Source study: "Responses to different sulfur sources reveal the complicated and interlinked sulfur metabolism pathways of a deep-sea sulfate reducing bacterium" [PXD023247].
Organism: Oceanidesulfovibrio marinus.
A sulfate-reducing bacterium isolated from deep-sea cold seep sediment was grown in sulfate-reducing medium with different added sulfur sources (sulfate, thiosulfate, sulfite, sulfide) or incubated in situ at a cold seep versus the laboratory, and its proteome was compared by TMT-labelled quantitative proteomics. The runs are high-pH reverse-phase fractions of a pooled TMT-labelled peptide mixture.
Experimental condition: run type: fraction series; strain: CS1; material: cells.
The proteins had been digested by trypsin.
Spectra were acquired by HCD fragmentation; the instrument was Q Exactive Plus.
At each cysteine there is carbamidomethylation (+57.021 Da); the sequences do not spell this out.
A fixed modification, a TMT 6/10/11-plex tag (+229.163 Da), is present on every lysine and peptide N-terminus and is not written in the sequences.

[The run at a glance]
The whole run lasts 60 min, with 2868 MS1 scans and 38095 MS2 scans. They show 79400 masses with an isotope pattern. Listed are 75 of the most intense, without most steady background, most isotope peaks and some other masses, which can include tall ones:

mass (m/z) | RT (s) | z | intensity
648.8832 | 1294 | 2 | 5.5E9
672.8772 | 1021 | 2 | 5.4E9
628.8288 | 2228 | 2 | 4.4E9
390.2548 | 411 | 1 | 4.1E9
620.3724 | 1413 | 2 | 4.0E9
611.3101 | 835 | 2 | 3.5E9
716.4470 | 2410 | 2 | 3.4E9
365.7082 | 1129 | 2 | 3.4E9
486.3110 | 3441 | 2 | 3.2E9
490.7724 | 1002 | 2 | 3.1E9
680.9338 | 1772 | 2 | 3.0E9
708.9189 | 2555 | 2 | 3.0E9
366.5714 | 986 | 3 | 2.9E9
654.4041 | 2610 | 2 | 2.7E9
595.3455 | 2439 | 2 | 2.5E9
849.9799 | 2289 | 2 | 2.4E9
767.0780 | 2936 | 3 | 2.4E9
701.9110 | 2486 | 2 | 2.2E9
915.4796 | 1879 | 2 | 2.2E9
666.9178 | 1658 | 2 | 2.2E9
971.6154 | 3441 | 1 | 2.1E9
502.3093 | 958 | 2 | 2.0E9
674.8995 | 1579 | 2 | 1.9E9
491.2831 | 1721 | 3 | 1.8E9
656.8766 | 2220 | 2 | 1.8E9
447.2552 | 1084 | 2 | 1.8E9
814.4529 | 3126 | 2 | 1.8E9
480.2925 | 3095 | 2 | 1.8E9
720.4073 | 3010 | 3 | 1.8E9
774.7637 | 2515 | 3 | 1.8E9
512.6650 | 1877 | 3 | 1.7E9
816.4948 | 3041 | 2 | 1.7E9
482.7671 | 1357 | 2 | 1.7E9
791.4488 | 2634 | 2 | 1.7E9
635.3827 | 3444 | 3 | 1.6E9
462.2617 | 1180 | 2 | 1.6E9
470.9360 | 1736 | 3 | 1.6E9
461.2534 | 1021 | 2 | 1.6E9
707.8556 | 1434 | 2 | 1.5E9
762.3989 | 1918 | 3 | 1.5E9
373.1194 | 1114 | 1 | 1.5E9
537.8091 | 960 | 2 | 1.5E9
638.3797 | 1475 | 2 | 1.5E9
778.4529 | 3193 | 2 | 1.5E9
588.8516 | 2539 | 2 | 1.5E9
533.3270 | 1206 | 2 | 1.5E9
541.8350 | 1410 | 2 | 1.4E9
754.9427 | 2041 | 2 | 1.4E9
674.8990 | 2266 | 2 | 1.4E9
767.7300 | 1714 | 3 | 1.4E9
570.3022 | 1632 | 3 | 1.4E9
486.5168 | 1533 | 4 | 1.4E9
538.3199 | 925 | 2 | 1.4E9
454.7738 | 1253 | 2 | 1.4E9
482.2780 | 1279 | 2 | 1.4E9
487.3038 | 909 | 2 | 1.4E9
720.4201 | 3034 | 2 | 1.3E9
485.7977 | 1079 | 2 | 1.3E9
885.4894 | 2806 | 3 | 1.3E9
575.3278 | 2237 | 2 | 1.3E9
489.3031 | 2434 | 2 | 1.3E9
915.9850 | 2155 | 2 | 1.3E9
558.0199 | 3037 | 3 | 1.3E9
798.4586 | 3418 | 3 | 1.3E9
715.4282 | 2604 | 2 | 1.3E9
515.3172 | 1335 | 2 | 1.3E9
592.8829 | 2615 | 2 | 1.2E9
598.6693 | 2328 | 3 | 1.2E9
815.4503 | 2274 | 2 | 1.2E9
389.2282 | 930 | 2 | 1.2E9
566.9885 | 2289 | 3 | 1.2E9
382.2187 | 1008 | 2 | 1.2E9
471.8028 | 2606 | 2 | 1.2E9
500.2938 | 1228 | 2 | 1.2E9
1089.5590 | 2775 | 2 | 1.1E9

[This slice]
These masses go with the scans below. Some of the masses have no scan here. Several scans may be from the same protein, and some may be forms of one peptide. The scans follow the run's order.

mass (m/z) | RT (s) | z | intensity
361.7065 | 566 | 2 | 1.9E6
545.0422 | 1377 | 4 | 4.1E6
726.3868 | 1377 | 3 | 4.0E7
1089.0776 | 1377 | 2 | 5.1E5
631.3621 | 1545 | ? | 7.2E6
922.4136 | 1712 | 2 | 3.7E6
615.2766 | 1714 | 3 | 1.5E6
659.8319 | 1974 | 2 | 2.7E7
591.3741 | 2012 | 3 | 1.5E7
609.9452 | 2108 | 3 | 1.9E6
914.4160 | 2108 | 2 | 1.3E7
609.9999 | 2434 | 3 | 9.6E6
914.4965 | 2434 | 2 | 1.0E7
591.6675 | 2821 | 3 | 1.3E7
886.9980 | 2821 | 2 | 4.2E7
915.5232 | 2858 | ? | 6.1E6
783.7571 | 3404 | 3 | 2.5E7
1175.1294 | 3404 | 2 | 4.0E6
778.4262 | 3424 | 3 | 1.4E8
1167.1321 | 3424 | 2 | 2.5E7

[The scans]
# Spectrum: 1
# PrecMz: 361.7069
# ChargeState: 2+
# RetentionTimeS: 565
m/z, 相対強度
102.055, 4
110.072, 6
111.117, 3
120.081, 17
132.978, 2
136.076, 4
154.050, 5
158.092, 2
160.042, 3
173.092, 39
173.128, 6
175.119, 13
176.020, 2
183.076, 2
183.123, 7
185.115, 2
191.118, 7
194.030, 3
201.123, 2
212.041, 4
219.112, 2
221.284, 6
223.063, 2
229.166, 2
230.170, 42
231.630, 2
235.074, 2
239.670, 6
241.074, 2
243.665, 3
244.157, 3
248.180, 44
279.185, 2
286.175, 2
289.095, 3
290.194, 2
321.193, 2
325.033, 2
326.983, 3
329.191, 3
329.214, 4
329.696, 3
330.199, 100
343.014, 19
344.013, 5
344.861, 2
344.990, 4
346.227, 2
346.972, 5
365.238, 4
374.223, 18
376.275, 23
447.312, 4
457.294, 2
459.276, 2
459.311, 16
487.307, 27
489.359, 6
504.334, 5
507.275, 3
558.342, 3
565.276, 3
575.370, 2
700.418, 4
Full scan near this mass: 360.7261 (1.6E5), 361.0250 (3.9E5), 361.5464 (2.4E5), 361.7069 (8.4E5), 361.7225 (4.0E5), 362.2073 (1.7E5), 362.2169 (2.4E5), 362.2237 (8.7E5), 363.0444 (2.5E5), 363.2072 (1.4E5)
Fragment assignments: none made
Top candidate: no reliable match

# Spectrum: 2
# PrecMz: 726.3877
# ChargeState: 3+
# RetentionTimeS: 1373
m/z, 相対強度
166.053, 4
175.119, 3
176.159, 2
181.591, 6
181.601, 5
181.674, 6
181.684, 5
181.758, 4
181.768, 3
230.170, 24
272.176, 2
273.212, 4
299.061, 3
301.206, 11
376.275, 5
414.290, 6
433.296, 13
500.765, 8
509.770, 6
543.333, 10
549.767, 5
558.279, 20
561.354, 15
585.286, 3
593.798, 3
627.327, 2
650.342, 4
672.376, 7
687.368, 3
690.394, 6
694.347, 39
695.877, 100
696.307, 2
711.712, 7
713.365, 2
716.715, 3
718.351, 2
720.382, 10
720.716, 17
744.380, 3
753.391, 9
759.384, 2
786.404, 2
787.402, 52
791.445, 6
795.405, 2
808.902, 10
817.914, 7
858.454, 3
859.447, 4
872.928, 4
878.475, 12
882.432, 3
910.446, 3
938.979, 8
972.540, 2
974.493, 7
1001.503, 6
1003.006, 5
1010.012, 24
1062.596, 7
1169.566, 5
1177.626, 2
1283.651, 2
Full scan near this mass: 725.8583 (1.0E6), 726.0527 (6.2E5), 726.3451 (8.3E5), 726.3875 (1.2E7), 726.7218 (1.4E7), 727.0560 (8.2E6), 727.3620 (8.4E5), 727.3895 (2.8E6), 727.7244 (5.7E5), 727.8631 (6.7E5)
Fragment assignments:
376.275 y1 +K
433.296 y2 +G
561.354 y3 +Q
690.394 y4 +E
791.445 y5 +T
878.475 y6 +S
1062.596 y8 +AI
1177.626 y9 +D
695.877 y11(2+) +GR
753.391 y12(2+) +D
817.914 y13(2+) +E
882.432 y14(2+) +E
938.979 y15(2+) +L
301.206 b1 +A
414.290 b2 +L
543.333 b3 +E
672.376 b4 +E
787.402 b5 +D
500.765 b7(2+) +GR
558.279 b8(2+) +D
593.798 b9(2+) +A
650.342 b10(2+) +I
744.380 b12(2+) +ST
808.902 b13(2+) +E
872.928 b14(2+) +Q
687.368 y11-NH3(2+)
549.767 b8-NH3(2+)
1169.566 b9-NH3
585.286 b9-NH3(2+)
273.212 a1
720.382 precursor-H2O(3+)
720.716 precursor-NH3(3+)
230.170 whole tag
Top candidate: ALEEDGRDAISTEQGK, probability 0.99
From: Pre-heme d1 synthase (ahbC, A0A6P1ZKS9)

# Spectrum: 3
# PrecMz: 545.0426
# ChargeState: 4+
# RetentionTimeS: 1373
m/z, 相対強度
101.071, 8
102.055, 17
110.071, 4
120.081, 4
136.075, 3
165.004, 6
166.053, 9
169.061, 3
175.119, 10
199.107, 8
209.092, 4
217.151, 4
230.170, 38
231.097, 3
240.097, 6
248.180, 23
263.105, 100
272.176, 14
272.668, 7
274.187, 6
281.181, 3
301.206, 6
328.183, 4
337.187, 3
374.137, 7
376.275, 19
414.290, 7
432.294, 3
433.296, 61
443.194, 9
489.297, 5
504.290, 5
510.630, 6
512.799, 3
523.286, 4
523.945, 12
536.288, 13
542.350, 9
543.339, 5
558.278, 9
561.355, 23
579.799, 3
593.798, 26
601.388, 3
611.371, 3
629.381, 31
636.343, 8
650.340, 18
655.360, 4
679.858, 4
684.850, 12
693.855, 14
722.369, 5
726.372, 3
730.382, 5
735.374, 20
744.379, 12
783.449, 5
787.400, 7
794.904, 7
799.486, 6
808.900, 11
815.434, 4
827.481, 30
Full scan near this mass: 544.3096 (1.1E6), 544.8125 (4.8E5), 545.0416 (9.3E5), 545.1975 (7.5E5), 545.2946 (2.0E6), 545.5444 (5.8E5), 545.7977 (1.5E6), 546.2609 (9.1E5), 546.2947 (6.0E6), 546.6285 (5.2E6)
Same neutral mass as scan 2, in a different charge state and at about the same time. Recurring here: scan 2's b8(2+), b9(2+), b10(2+), b12(2+), b13(2+), y1, y2 and y3.
Fragment assignments:
376.275 y1 +K
433.296 y2 +G
217.151 y2(2+)
561.355 y3 +Q
281.181 y3(2+)
301.206 b1 +A
414.290 b2 +L
787.400 b5 +EED
558.278 b8(2+) +GRD
593.798 b9(2+) +A
650.340 b10(2+) +I
693.855 b11(2+) +S
744.379 b12(2+) +T
808.900 b13(2+) +E
272.668 y3-NH3(2+)
337.187 y4-NH3(2+)
523.286 y8-NH3(2+)
684.850 b11-H2O(2+)
735.374 b12-H2O(2+)
101.071 imm(Q)
102.055 imm(E)
230.170 whole tag
Top candidate: ALEEDGRDAISTEQGK, probability 0.99
From: Pre-heme d1 synthase (ahbC, A0A6P1ZKS9)

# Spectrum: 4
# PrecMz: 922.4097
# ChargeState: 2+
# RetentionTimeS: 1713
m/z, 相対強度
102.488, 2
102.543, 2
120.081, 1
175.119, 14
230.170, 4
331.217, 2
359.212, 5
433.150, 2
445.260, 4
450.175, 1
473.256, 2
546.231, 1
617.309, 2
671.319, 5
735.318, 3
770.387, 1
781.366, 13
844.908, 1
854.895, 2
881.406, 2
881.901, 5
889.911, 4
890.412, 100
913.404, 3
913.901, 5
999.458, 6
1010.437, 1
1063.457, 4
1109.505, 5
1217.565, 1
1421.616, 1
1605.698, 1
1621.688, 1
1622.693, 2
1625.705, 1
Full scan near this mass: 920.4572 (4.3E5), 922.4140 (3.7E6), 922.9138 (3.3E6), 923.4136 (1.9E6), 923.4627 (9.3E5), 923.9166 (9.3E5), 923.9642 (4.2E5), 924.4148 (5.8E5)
Fragment assignments:
175.119 y1 +R
450.175 y3 +CD
781.366 y6 +AFL
1010.437 y8 +ND
1109.505 y9 +V
359.212 b1 +E
473.256 b2 +N
735.318 b4 +M[Oxidation]D
1063.457 b7 +VND
433.150 y3-NH3
546.231 y4-NH3
1421.616 y12-CH4SO
671.319 b4-CH4SO
770.387 b5-CH4SO
999.458 b7-CH4SO
1217.565 b9-CH4SO
1605.698 b12-CH4SO
331.217 a1
445.260 a2
890.412 precursor-CH4SO(2+)
913.404 precursor-H2O(2+)
913.901 precursor-NH3(2+)
120.081 imm(F)
230.170 whole tag
Top candidate: ENM[Oxidation]DVNDAFLCDR, probability 0.99
From: NADH-quinone oxidoreductase (nuoG, A0ABX6NFY8)

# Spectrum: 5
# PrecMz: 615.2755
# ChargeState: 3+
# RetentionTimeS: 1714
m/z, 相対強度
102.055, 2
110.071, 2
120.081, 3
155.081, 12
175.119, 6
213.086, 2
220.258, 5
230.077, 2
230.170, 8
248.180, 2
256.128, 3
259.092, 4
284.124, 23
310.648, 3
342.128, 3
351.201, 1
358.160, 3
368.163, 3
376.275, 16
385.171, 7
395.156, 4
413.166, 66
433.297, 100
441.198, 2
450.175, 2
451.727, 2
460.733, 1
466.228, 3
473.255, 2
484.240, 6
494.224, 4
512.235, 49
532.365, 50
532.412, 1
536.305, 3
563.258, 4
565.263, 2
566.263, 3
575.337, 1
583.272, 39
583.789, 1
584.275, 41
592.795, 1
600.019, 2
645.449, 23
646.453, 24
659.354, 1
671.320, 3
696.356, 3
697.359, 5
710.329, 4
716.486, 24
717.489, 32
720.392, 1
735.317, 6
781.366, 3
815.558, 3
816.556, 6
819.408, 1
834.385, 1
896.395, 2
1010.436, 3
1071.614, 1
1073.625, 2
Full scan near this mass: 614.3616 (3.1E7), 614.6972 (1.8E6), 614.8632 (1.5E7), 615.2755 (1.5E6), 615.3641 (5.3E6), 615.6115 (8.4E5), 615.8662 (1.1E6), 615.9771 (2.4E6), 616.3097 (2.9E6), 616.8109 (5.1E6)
Same neutral mass as scan 4, in a different charge state and at about the same time. Recurring here: that scan's b2, b4, y1, y3, y6 and y8.
Fragment assignments:
175.119 y1 +R
450.175 y3 +CD
563.258 y4 +L
710.329 y5 +F
781.366 y6 +A
896.395 y7 +D
1010.436 y8 +N
473.255 b2 +EN
735.317 b4 +M[Oxidation]D
834.385 b5 +V
671.320 b4-CH4SO
102.055 imm(E)
120.081 imm(F)
230.170 whole tag
Top candidate: ENM[Oxidation]DVNDAFLCDR, probability 0.90
From: NADH-quinone oxidoreductase (nuoG, A0ABX6NFY8)

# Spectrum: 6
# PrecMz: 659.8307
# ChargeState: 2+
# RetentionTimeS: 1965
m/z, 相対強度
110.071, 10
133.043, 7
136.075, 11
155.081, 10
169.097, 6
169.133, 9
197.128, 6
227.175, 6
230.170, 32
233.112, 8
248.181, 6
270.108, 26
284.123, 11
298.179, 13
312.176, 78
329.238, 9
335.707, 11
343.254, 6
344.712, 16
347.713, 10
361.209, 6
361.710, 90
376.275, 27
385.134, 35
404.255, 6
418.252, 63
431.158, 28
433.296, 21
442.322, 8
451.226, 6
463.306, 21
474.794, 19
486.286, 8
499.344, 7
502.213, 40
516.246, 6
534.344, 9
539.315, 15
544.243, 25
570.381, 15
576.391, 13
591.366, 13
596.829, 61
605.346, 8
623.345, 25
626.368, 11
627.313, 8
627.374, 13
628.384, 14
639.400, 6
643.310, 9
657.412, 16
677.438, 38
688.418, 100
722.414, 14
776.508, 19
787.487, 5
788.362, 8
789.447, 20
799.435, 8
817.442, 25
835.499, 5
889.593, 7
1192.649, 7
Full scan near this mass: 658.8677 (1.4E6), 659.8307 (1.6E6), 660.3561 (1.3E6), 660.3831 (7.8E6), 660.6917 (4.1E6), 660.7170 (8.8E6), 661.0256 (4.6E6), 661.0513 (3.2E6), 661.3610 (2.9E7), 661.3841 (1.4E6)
Fragment assignments:
233.112 y2 +DV
502.213 y5 +PGD
329.238 b1 +V
442.322 b2 +L
499.344 b3 +G
570.381 b4 +A
657.412 b5 +S
817.442 b6 +C
639.400 b5-H2O
799.435 b6-H2O
789.447 a6
133.043 imm(C(cam))
230.170 whole tag
Top candidate: VLGASCPGDDV, probability 0.90
From: NADH-quinone oxidoreductase (nuoG, A0ABX6NFY8)

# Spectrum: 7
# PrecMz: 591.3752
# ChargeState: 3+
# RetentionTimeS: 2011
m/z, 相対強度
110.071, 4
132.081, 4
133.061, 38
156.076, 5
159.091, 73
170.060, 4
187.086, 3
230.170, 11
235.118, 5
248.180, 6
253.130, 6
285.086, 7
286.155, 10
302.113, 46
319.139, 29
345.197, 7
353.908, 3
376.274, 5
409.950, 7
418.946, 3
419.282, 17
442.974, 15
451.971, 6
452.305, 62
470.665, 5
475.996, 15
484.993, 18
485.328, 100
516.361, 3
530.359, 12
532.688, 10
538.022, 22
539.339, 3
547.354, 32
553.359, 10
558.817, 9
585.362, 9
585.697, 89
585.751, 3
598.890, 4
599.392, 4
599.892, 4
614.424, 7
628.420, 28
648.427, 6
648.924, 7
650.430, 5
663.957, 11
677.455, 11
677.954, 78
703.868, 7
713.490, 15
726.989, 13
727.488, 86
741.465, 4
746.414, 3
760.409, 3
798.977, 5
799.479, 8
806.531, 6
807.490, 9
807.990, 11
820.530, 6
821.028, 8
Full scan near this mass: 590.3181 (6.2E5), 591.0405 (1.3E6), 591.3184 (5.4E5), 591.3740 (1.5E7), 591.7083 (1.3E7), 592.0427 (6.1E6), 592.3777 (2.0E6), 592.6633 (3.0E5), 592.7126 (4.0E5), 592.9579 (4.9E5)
Fragment assignments:
133.061 y1 +N
319.139 y2 +W
345.197 b1 +D
530.359 b3(2+) +KK
628.420 b5(2+) +PV
677.954 b6(2+) +V
727.488 b7(2+) +V
820.530 b8(2+) +W
302.113 y2-NH3
585.697 precursor-NH3(3+)
286.155 int(VW)
159.091 imm(W)
230.170 whole tag
821.028 b8(2+) 13C
Top candidate: DKKPVVVWN, probability 0.98
From: Pre-heme d1 synthase (ahbC, A0A6P1ZKS9)

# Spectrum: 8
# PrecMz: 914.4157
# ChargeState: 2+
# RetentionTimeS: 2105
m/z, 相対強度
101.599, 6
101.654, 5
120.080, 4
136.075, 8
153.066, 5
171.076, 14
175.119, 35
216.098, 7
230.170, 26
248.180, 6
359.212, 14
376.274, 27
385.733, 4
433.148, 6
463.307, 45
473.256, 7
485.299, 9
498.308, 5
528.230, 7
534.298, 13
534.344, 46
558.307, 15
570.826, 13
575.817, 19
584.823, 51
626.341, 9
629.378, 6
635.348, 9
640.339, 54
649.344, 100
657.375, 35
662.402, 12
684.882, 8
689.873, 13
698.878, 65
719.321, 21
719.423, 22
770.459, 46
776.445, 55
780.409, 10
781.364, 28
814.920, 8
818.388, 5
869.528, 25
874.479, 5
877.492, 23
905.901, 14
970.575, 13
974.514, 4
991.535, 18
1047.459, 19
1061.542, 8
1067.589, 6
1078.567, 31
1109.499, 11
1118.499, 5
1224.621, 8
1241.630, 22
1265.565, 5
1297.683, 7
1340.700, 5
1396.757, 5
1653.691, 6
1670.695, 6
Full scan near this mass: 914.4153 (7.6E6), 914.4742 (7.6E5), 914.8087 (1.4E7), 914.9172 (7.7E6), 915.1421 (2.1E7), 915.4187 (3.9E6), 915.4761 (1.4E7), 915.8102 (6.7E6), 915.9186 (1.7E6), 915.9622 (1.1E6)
Relative to scan 5, this peptide measures about 15.99 Da lighter. The peaks in common include that scan's b2, y1 and y6. Shifted by that mass: that scan's b4 to 719.321, b5 to 818.388.
Fragment assignments:
175.119 y1 +R
781.364 y6
1109.499 y9 +VND
359.212 b1 +E
473.256 b2 +N
719.321 b4 +MD
818.388 b5 +V
1047.459 b7 +ND
1118.499 b8 +A
1265.565 b9 +F
1653.691 b12 +LCD
433.148 y3-NH3
905.901 precursor-NH3(2+)
120.080 imm(F)
230.170 whole tag
Top candidate: ENMDVNDAFLCDR, probability 0.99
From: NADH-quinone oxidoreductase (nuoG, A0ABX6NFY8)

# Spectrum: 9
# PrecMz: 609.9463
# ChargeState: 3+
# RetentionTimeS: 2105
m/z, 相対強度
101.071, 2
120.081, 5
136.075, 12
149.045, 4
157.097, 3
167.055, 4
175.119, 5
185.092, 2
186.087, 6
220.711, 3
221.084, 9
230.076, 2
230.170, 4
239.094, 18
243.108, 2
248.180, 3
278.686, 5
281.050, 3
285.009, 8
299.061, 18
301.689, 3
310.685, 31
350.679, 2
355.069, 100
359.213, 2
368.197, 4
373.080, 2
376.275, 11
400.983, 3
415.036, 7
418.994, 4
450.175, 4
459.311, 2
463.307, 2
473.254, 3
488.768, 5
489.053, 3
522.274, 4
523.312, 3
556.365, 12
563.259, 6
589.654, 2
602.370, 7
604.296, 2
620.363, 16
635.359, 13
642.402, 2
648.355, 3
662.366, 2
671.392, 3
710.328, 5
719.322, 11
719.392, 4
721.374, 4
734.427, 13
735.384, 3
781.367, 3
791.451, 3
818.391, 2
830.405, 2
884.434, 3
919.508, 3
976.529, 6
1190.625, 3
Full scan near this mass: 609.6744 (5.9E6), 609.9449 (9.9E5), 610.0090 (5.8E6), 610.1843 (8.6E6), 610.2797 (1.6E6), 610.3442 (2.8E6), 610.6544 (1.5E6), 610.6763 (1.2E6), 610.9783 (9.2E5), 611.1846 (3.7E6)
Same neutral mass as scan 8, in a different charge state and at about the same time. Recurring here: scan 8's b1, b2, b4, b5, y1 and y6.
Fragment assignments:
175.119 y1 +R
450.175 y3 +CD
563.259 y4 +L
710.328 y5 +F
781.367 y6 +A
359.213 b1 +E
473.254 b2 +N
604.296 b3 +M
719.322 b4 +D
818.391 b5 +V
120.081 imm(F)
230.170 whole tag
Top candidate: ENMDVNDAFLCDR, probability 0.90
From: NADH-quinone oxidoreductase (nuoG, A0ABX6NFY8)

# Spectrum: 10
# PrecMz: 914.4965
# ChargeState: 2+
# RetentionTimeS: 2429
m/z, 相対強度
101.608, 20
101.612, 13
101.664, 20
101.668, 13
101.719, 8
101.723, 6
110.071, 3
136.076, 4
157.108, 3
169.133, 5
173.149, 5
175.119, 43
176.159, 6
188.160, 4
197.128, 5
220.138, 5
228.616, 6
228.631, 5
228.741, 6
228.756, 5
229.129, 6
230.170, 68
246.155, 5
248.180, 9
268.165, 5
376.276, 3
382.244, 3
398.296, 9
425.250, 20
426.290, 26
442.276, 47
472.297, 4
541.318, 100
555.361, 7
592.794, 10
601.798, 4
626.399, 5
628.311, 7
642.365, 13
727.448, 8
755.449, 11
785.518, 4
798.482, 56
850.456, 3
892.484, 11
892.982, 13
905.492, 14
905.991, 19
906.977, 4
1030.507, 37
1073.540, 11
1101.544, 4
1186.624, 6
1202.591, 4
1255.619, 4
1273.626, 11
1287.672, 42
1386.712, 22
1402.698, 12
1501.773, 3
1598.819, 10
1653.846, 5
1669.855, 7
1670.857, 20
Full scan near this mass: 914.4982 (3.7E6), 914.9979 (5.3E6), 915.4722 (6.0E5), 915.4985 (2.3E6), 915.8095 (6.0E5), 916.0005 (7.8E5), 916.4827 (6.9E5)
Fragment assignments:
175.119 y1 +R
246.155 y2 +A
442.276 y4 +PV
555.361 y5 +I
626.399 y6 +A
727.448 y7 +T
798.482 y8 +A
1073.540 y10 +CD
1186.624 y11 +L
1287.672 y12 +T
1402.698 y13 +D
1501.773 y14 +V
426.290 b2 +PV
541.318 b3 +D
642.365 b4 +T
755.449 b5 +L
1030.507 b7 +CD
1101.544 b8 +A
1202.591 b9 +T
1273.626 b10 +A
1386.712 b11 +I
157.108 y1-H2O
229.129 y2-NH3
425.250 y4-NH3
1255.619 b10-H2O
398.296 a2
905.492 precursor-H2O(2+)
169.133 int(PV-CO)
197.128 int(PV)
268.165 int(PVA)
230.170 whole tag
905.991 precursor-H2O(2+) 13C
Top candidate: PVDTLCDATAIPVAR, probability 0.99
From: NADH-quinone oxidoreductase (nuoG, A0ABX6NFY8)

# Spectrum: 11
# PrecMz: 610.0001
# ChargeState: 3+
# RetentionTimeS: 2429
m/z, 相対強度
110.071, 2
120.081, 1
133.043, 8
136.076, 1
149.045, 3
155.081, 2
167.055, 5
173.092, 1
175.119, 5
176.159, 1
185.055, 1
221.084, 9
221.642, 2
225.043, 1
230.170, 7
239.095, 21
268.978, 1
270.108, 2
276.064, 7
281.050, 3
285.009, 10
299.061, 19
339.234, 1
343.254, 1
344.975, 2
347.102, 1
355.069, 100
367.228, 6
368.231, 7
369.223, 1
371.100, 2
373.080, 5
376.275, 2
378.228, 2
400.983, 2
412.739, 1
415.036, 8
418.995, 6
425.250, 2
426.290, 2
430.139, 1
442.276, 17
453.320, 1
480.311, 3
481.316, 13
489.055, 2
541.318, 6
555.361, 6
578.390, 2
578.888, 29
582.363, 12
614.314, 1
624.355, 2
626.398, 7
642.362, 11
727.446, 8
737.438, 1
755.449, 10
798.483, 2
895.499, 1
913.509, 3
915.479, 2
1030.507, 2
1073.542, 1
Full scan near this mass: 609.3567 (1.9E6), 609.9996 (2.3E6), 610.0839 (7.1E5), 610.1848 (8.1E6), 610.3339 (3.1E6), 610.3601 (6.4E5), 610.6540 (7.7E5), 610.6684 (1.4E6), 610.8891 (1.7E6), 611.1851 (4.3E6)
The same neutral mass as scan 10, in a different charge state and at about the same time. Recurring here: scan 10's b7, y1, y4, y5, y6, y7, y8 and y10.
Fragment assignments:
175.119 y1 +R
442.276 y4 +PVA
221.642 y4(2+)
555.361 y5 +I
626.398 y6 +A
727.446 y7 +T
798.483 y8 +A
913.509 y9 +D
1073.542 y10 +C
426.290 b2 +PV
541.318 b3 +D
642.362 b4 +T
755.449 b5 +L
915.479 b6 +C
1030.507 b7 +D
425.250 y4-NH3
895.499 y9-H2O
624.355 b4-H2O
737.438 b5-H2O
347.102 int(CDA)
133.043 imm(C(cam))
230.170 whole tag
Top candidate: PVDTLCDATAIPVAR, probability 0.99
From: NADH-quinone oxidoreductase (nuoG, A0ABX6NFY8)

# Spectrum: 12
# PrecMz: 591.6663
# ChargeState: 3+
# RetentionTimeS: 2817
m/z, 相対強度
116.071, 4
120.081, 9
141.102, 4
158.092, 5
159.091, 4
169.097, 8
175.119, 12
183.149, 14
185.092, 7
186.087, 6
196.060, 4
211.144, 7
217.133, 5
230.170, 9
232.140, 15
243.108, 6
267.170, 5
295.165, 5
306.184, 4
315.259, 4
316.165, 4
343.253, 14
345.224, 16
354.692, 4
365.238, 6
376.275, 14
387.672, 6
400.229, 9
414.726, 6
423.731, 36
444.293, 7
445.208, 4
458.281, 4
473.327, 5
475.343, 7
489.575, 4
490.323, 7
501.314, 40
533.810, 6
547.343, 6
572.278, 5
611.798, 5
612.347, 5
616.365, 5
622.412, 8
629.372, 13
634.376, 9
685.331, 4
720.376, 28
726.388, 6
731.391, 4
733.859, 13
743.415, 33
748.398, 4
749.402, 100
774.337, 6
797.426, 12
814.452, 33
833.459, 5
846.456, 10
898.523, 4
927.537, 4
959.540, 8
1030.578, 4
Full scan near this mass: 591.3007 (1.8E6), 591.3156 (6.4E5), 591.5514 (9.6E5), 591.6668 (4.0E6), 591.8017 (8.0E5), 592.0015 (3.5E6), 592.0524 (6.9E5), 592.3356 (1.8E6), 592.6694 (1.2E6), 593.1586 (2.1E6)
Fragment assignments:
175.119 y1 +R
232.140 y2 +G
345.224 y3 +L
444.293 y4 +V
501.314 y5 +G
629.372 y6 +Q
743.415 y7 +N
814.452 y8 +A
927.537 y9 +L
343.253 b1 +I
490.323 b2 +F
547.343 b3 +G
634.376 b4 +S
749.402 b5 +D
846.456 b6 +P
959.540 b7 +L
1030.578 b8 +A
158.092 y1-NH3
612.347 y6-NH3
726.388 y7-NH3
797.426 y8-NH3
616.365 b4-H2O
731.391 b5-H2O
315.259 a1
183.149 int(PL-CO)
186.087 int(AN)
211.144 int(PL)
243.108 int(NQ)
120.081 imm(F)
230.170 whole tag
Top candidate: IFGSDPLANQGVLGR, probability 0.99
From: NADH-quinone oxidoreductase (nuoG, A0ABX6NFY8)

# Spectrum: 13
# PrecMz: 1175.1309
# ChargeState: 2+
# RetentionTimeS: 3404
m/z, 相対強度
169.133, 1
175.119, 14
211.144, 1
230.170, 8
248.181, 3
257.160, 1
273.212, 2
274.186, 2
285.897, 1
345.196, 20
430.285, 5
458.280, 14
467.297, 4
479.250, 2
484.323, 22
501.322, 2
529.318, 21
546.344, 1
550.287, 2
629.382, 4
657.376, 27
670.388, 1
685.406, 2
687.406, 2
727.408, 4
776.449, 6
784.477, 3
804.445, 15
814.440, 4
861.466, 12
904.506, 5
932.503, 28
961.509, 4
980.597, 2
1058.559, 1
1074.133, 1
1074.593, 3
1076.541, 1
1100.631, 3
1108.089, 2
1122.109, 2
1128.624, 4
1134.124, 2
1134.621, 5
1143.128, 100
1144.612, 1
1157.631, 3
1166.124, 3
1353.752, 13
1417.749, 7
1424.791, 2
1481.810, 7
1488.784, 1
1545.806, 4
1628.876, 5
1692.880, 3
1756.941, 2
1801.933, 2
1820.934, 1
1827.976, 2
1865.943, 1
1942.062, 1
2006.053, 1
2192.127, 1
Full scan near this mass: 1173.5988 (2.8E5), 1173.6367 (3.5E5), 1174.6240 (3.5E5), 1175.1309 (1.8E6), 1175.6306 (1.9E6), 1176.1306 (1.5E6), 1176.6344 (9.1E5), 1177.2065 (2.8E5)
Fragment assignments:
175.119 y1 +R
274.186 y2 +V
484.323 y4 +PL
670.388 y6 +GE
727.408 y7 +G
814.440 y8 +S
961.509 y9 +F
1074.593 y10 +L
1417.749 y13 +PVM[Oxidation]
1488.784 y14 +A
1545.806 y15 +G
1692.880 y16 +F
1820.934 y17 +Q
345.196 b1 +D
458.280 b2 +L
529.318 b3 +A
657.376 b4 +Q
804.445 b5 +F
861.466 b6 +G
932.503 b7 +A
1128.624 b9 +PV
1865.943 b16
257.160 y2-NH3
467.297 y4-NH3
1157.631 y11-CH4SO
1353.752 y13-CH4SO
1424.791 y14-CH4SO
1481.810 y15-CH4SO
1628.876 y16-CH4SO
1756.941 y17-CH4SO
1827.976 y18-CH4SO
1801.933 b16-CH4SO
430.285 a2
501.322 a3
629.382 a4
776.449 a5
904.506 a7
1100.631 a9
1143.128 precursor-CH4SO(2+)
1166.124 precursor-H2O(2+)
211.144 int(PL)
230.170 whole tag
Top candidate: DLAQFGAPVM[Oxidation]LFSGGEPLVR, probability 0.99
From: Pre-heme d1 synthase (ahbC, A0A6P1ZKS9)

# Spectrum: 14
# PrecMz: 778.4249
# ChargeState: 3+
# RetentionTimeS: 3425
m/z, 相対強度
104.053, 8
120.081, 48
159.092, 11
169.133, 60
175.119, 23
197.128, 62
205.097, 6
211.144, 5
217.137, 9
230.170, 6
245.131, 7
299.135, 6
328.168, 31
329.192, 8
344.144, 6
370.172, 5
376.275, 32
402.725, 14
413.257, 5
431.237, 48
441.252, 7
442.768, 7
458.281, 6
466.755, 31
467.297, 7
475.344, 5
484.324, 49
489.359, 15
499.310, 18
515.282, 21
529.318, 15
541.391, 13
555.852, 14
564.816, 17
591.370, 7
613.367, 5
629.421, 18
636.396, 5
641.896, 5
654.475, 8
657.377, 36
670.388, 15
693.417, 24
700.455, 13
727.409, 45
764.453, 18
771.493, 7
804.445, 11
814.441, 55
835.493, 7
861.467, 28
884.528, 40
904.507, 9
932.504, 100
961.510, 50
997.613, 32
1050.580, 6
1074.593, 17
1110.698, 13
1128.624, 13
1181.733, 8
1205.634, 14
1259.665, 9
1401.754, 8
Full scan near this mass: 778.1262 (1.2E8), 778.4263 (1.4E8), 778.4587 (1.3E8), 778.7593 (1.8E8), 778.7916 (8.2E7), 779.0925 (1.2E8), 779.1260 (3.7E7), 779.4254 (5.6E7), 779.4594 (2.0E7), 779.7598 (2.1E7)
Against scan 13, the neutral mass is about 15.99 Da lighter. The peaks in common include that scan's b9, y1, y4, y6, y7, y8, y9 and y10. Shifted by that mass: that scan's y13 to 1401.754.
Fragment assignments:
175.119 y1 +R
484.324 y4 +PLV
613.367 y5 +E
670.388 y6 +G
727.409 y7 +G
814.441 y8 +S
961.510 y9 +F
1074.593 y10 +L
1205.634 y11 +M
1401.754 y13 +PV
458.281 b2 +DL
529.318 b3 +A
657.377 b4 +Q
804.445 b5 +F
861.467 b6 +G
932.504 b7 +A
1128.624 b9 +PV
1259.665 b10 +M
467.297 y4-NH3
904.507 a7
169.133 int(PV-CO)
197.128 int(PV)
205.097 int(FG)
211.144 int(PL)
217.137 int(ML-CO)
245.131 int(ML)
328.168 int(PVM)
441.252 int(PVML)
104.053 imm(M)
120.081 imm(F)
230.170 whole tag
Top candidate: DLAQFGAPVMLFSGGEPLVR, probability 0.99
From: Pre-heme d1 synthase (ahbC, A0A6P1ZKS9)

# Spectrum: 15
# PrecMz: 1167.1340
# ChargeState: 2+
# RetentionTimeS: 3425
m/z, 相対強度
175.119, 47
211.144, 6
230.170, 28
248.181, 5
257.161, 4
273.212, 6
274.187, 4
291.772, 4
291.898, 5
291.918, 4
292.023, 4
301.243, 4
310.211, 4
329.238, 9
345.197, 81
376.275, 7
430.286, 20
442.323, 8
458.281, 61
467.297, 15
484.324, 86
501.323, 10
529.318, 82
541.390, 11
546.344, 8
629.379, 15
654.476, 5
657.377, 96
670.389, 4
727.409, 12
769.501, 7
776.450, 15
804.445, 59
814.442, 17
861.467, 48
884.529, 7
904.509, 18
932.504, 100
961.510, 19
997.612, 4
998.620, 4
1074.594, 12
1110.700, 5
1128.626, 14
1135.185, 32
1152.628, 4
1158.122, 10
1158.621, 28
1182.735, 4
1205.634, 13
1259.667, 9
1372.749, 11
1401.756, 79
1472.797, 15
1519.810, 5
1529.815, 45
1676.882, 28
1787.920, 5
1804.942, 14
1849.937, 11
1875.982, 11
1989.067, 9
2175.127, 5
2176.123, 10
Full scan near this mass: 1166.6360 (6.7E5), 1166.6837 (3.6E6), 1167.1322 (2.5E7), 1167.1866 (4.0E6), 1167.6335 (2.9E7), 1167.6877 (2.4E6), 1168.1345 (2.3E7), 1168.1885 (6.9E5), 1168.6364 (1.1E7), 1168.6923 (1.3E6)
The same neutral mass as scan 14, at another charge and at about the same time. Recurring here: scan 14's y4, y6, y7, y8, y9, y10, y11 and y13.
Fragment assignments:
175.119 y1 +R
274.187 y2 +V
484.324 y4 +PL
670.389 y6 +GE
727.409 y7 +G
814.442 y8 +S
961.510 y9 +F
1074.594 y10 +L
1205.634 y11 +M
1401.756 y13 +PV
1472.797 y14 +A
1529.815 y15 +G
1676.882 y16 +F
1804.942 y17 +Q
1875.982 y18 +A
1989.067 y19 +L
345.197 b1 +D
458.281 b2 +L
529.318 b3 +A
657.377 b4 +Q
804.445 b5 +F
861.467 b6 +G
932.504 b7 +A
1128.626 b9 +PV
1259.667 b10 +M
1372.749 b11 +L
1519.810 b12 +F
1849.937 b16
257.161 y2-NH3
467.297 y4-NH3
1787.920 y17-NH3
430.286 a2
501.323 a3
629.379 a4
776.450 a5
904.509 a7
1158.122 precursor-H2O(2+)
1158.621 precursor-NH3(2+)
211.144 int(PL)
310.211 int(PLV)
230.170 whole tag
Top candidate: DLAQFGAPVMLFSGGEPLVR, probability 0.99
From: Pre-heme d1 synthase (ahbC, A0A6P1ZKS9)

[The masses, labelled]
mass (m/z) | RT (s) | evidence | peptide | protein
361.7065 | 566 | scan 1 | unassigned | -
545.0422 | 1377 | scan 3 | ALEEDGRDAISTEQGK | ahbC
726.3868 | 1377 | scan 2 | ALEEDGRDAISTEQGK | ahbC
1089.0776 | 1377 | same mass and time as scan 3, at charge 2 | ALEEDGRDAISTEQGK | ahbC
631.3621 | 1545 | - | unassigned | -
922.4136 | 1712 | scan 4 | ENM[Oxidation]DVNDAFLCDR | nuoG
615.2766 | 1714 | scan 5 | ENM[Oxidation]DVNDAFLCDR | nuoG
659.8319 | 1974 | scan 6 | VLGASCPGDDV | nuoG
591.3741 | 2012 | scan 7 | DKKPVVVWN | ahbC
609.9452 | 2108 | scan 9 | ENMDVNDAFLCDR | nuoG
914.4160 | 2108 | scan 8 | ENMDVNDAFLCDR | nuoG
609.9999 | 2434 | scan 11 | PVDTLCDATAIPVAR | nuoG
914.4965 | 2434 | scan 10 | PVDTLCDATAIPVAR | nuoG
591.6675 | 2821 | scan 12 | IFGSDPLANQGVLGR | nuoG
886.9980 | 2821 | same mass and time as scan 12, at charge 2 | IFGSDPLANQGVLGR | nuoG
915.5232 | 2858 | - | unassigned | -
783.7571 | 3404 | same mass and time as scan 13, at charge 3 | DLAQFGAPVM[Oxidation]LFSGGEPLVR | ahbC
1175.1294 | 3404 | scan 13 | DLAQFGAPVM[Oxidation]LFSGGEPLVR | ahbC
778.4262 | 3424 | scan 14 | DLAQFGAPVMLFSGGEPLVR | ahbC
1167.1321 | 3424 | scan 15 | DLAQFGAPVMLFSGGEPLVR | ahbC

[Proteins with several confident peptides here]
- Scans 2, 3, 7, 13, 14 and 15: 3 peptides of Pre-heme d1 synthase (ahbC, A0A6P1ZKS9). These scans cover residues 37-45, 61-76 and 81-100 of its 395 residues.
- Scans 4, 5, 6, 8, 9, 10, 11 and 12: 4 peptides of NADH-quinone oxidoreductase (nuoG, A0ABX6NFY8). These scans cover residues 250-262, 410-424, 735-749 and 840-850 of its 850 residues.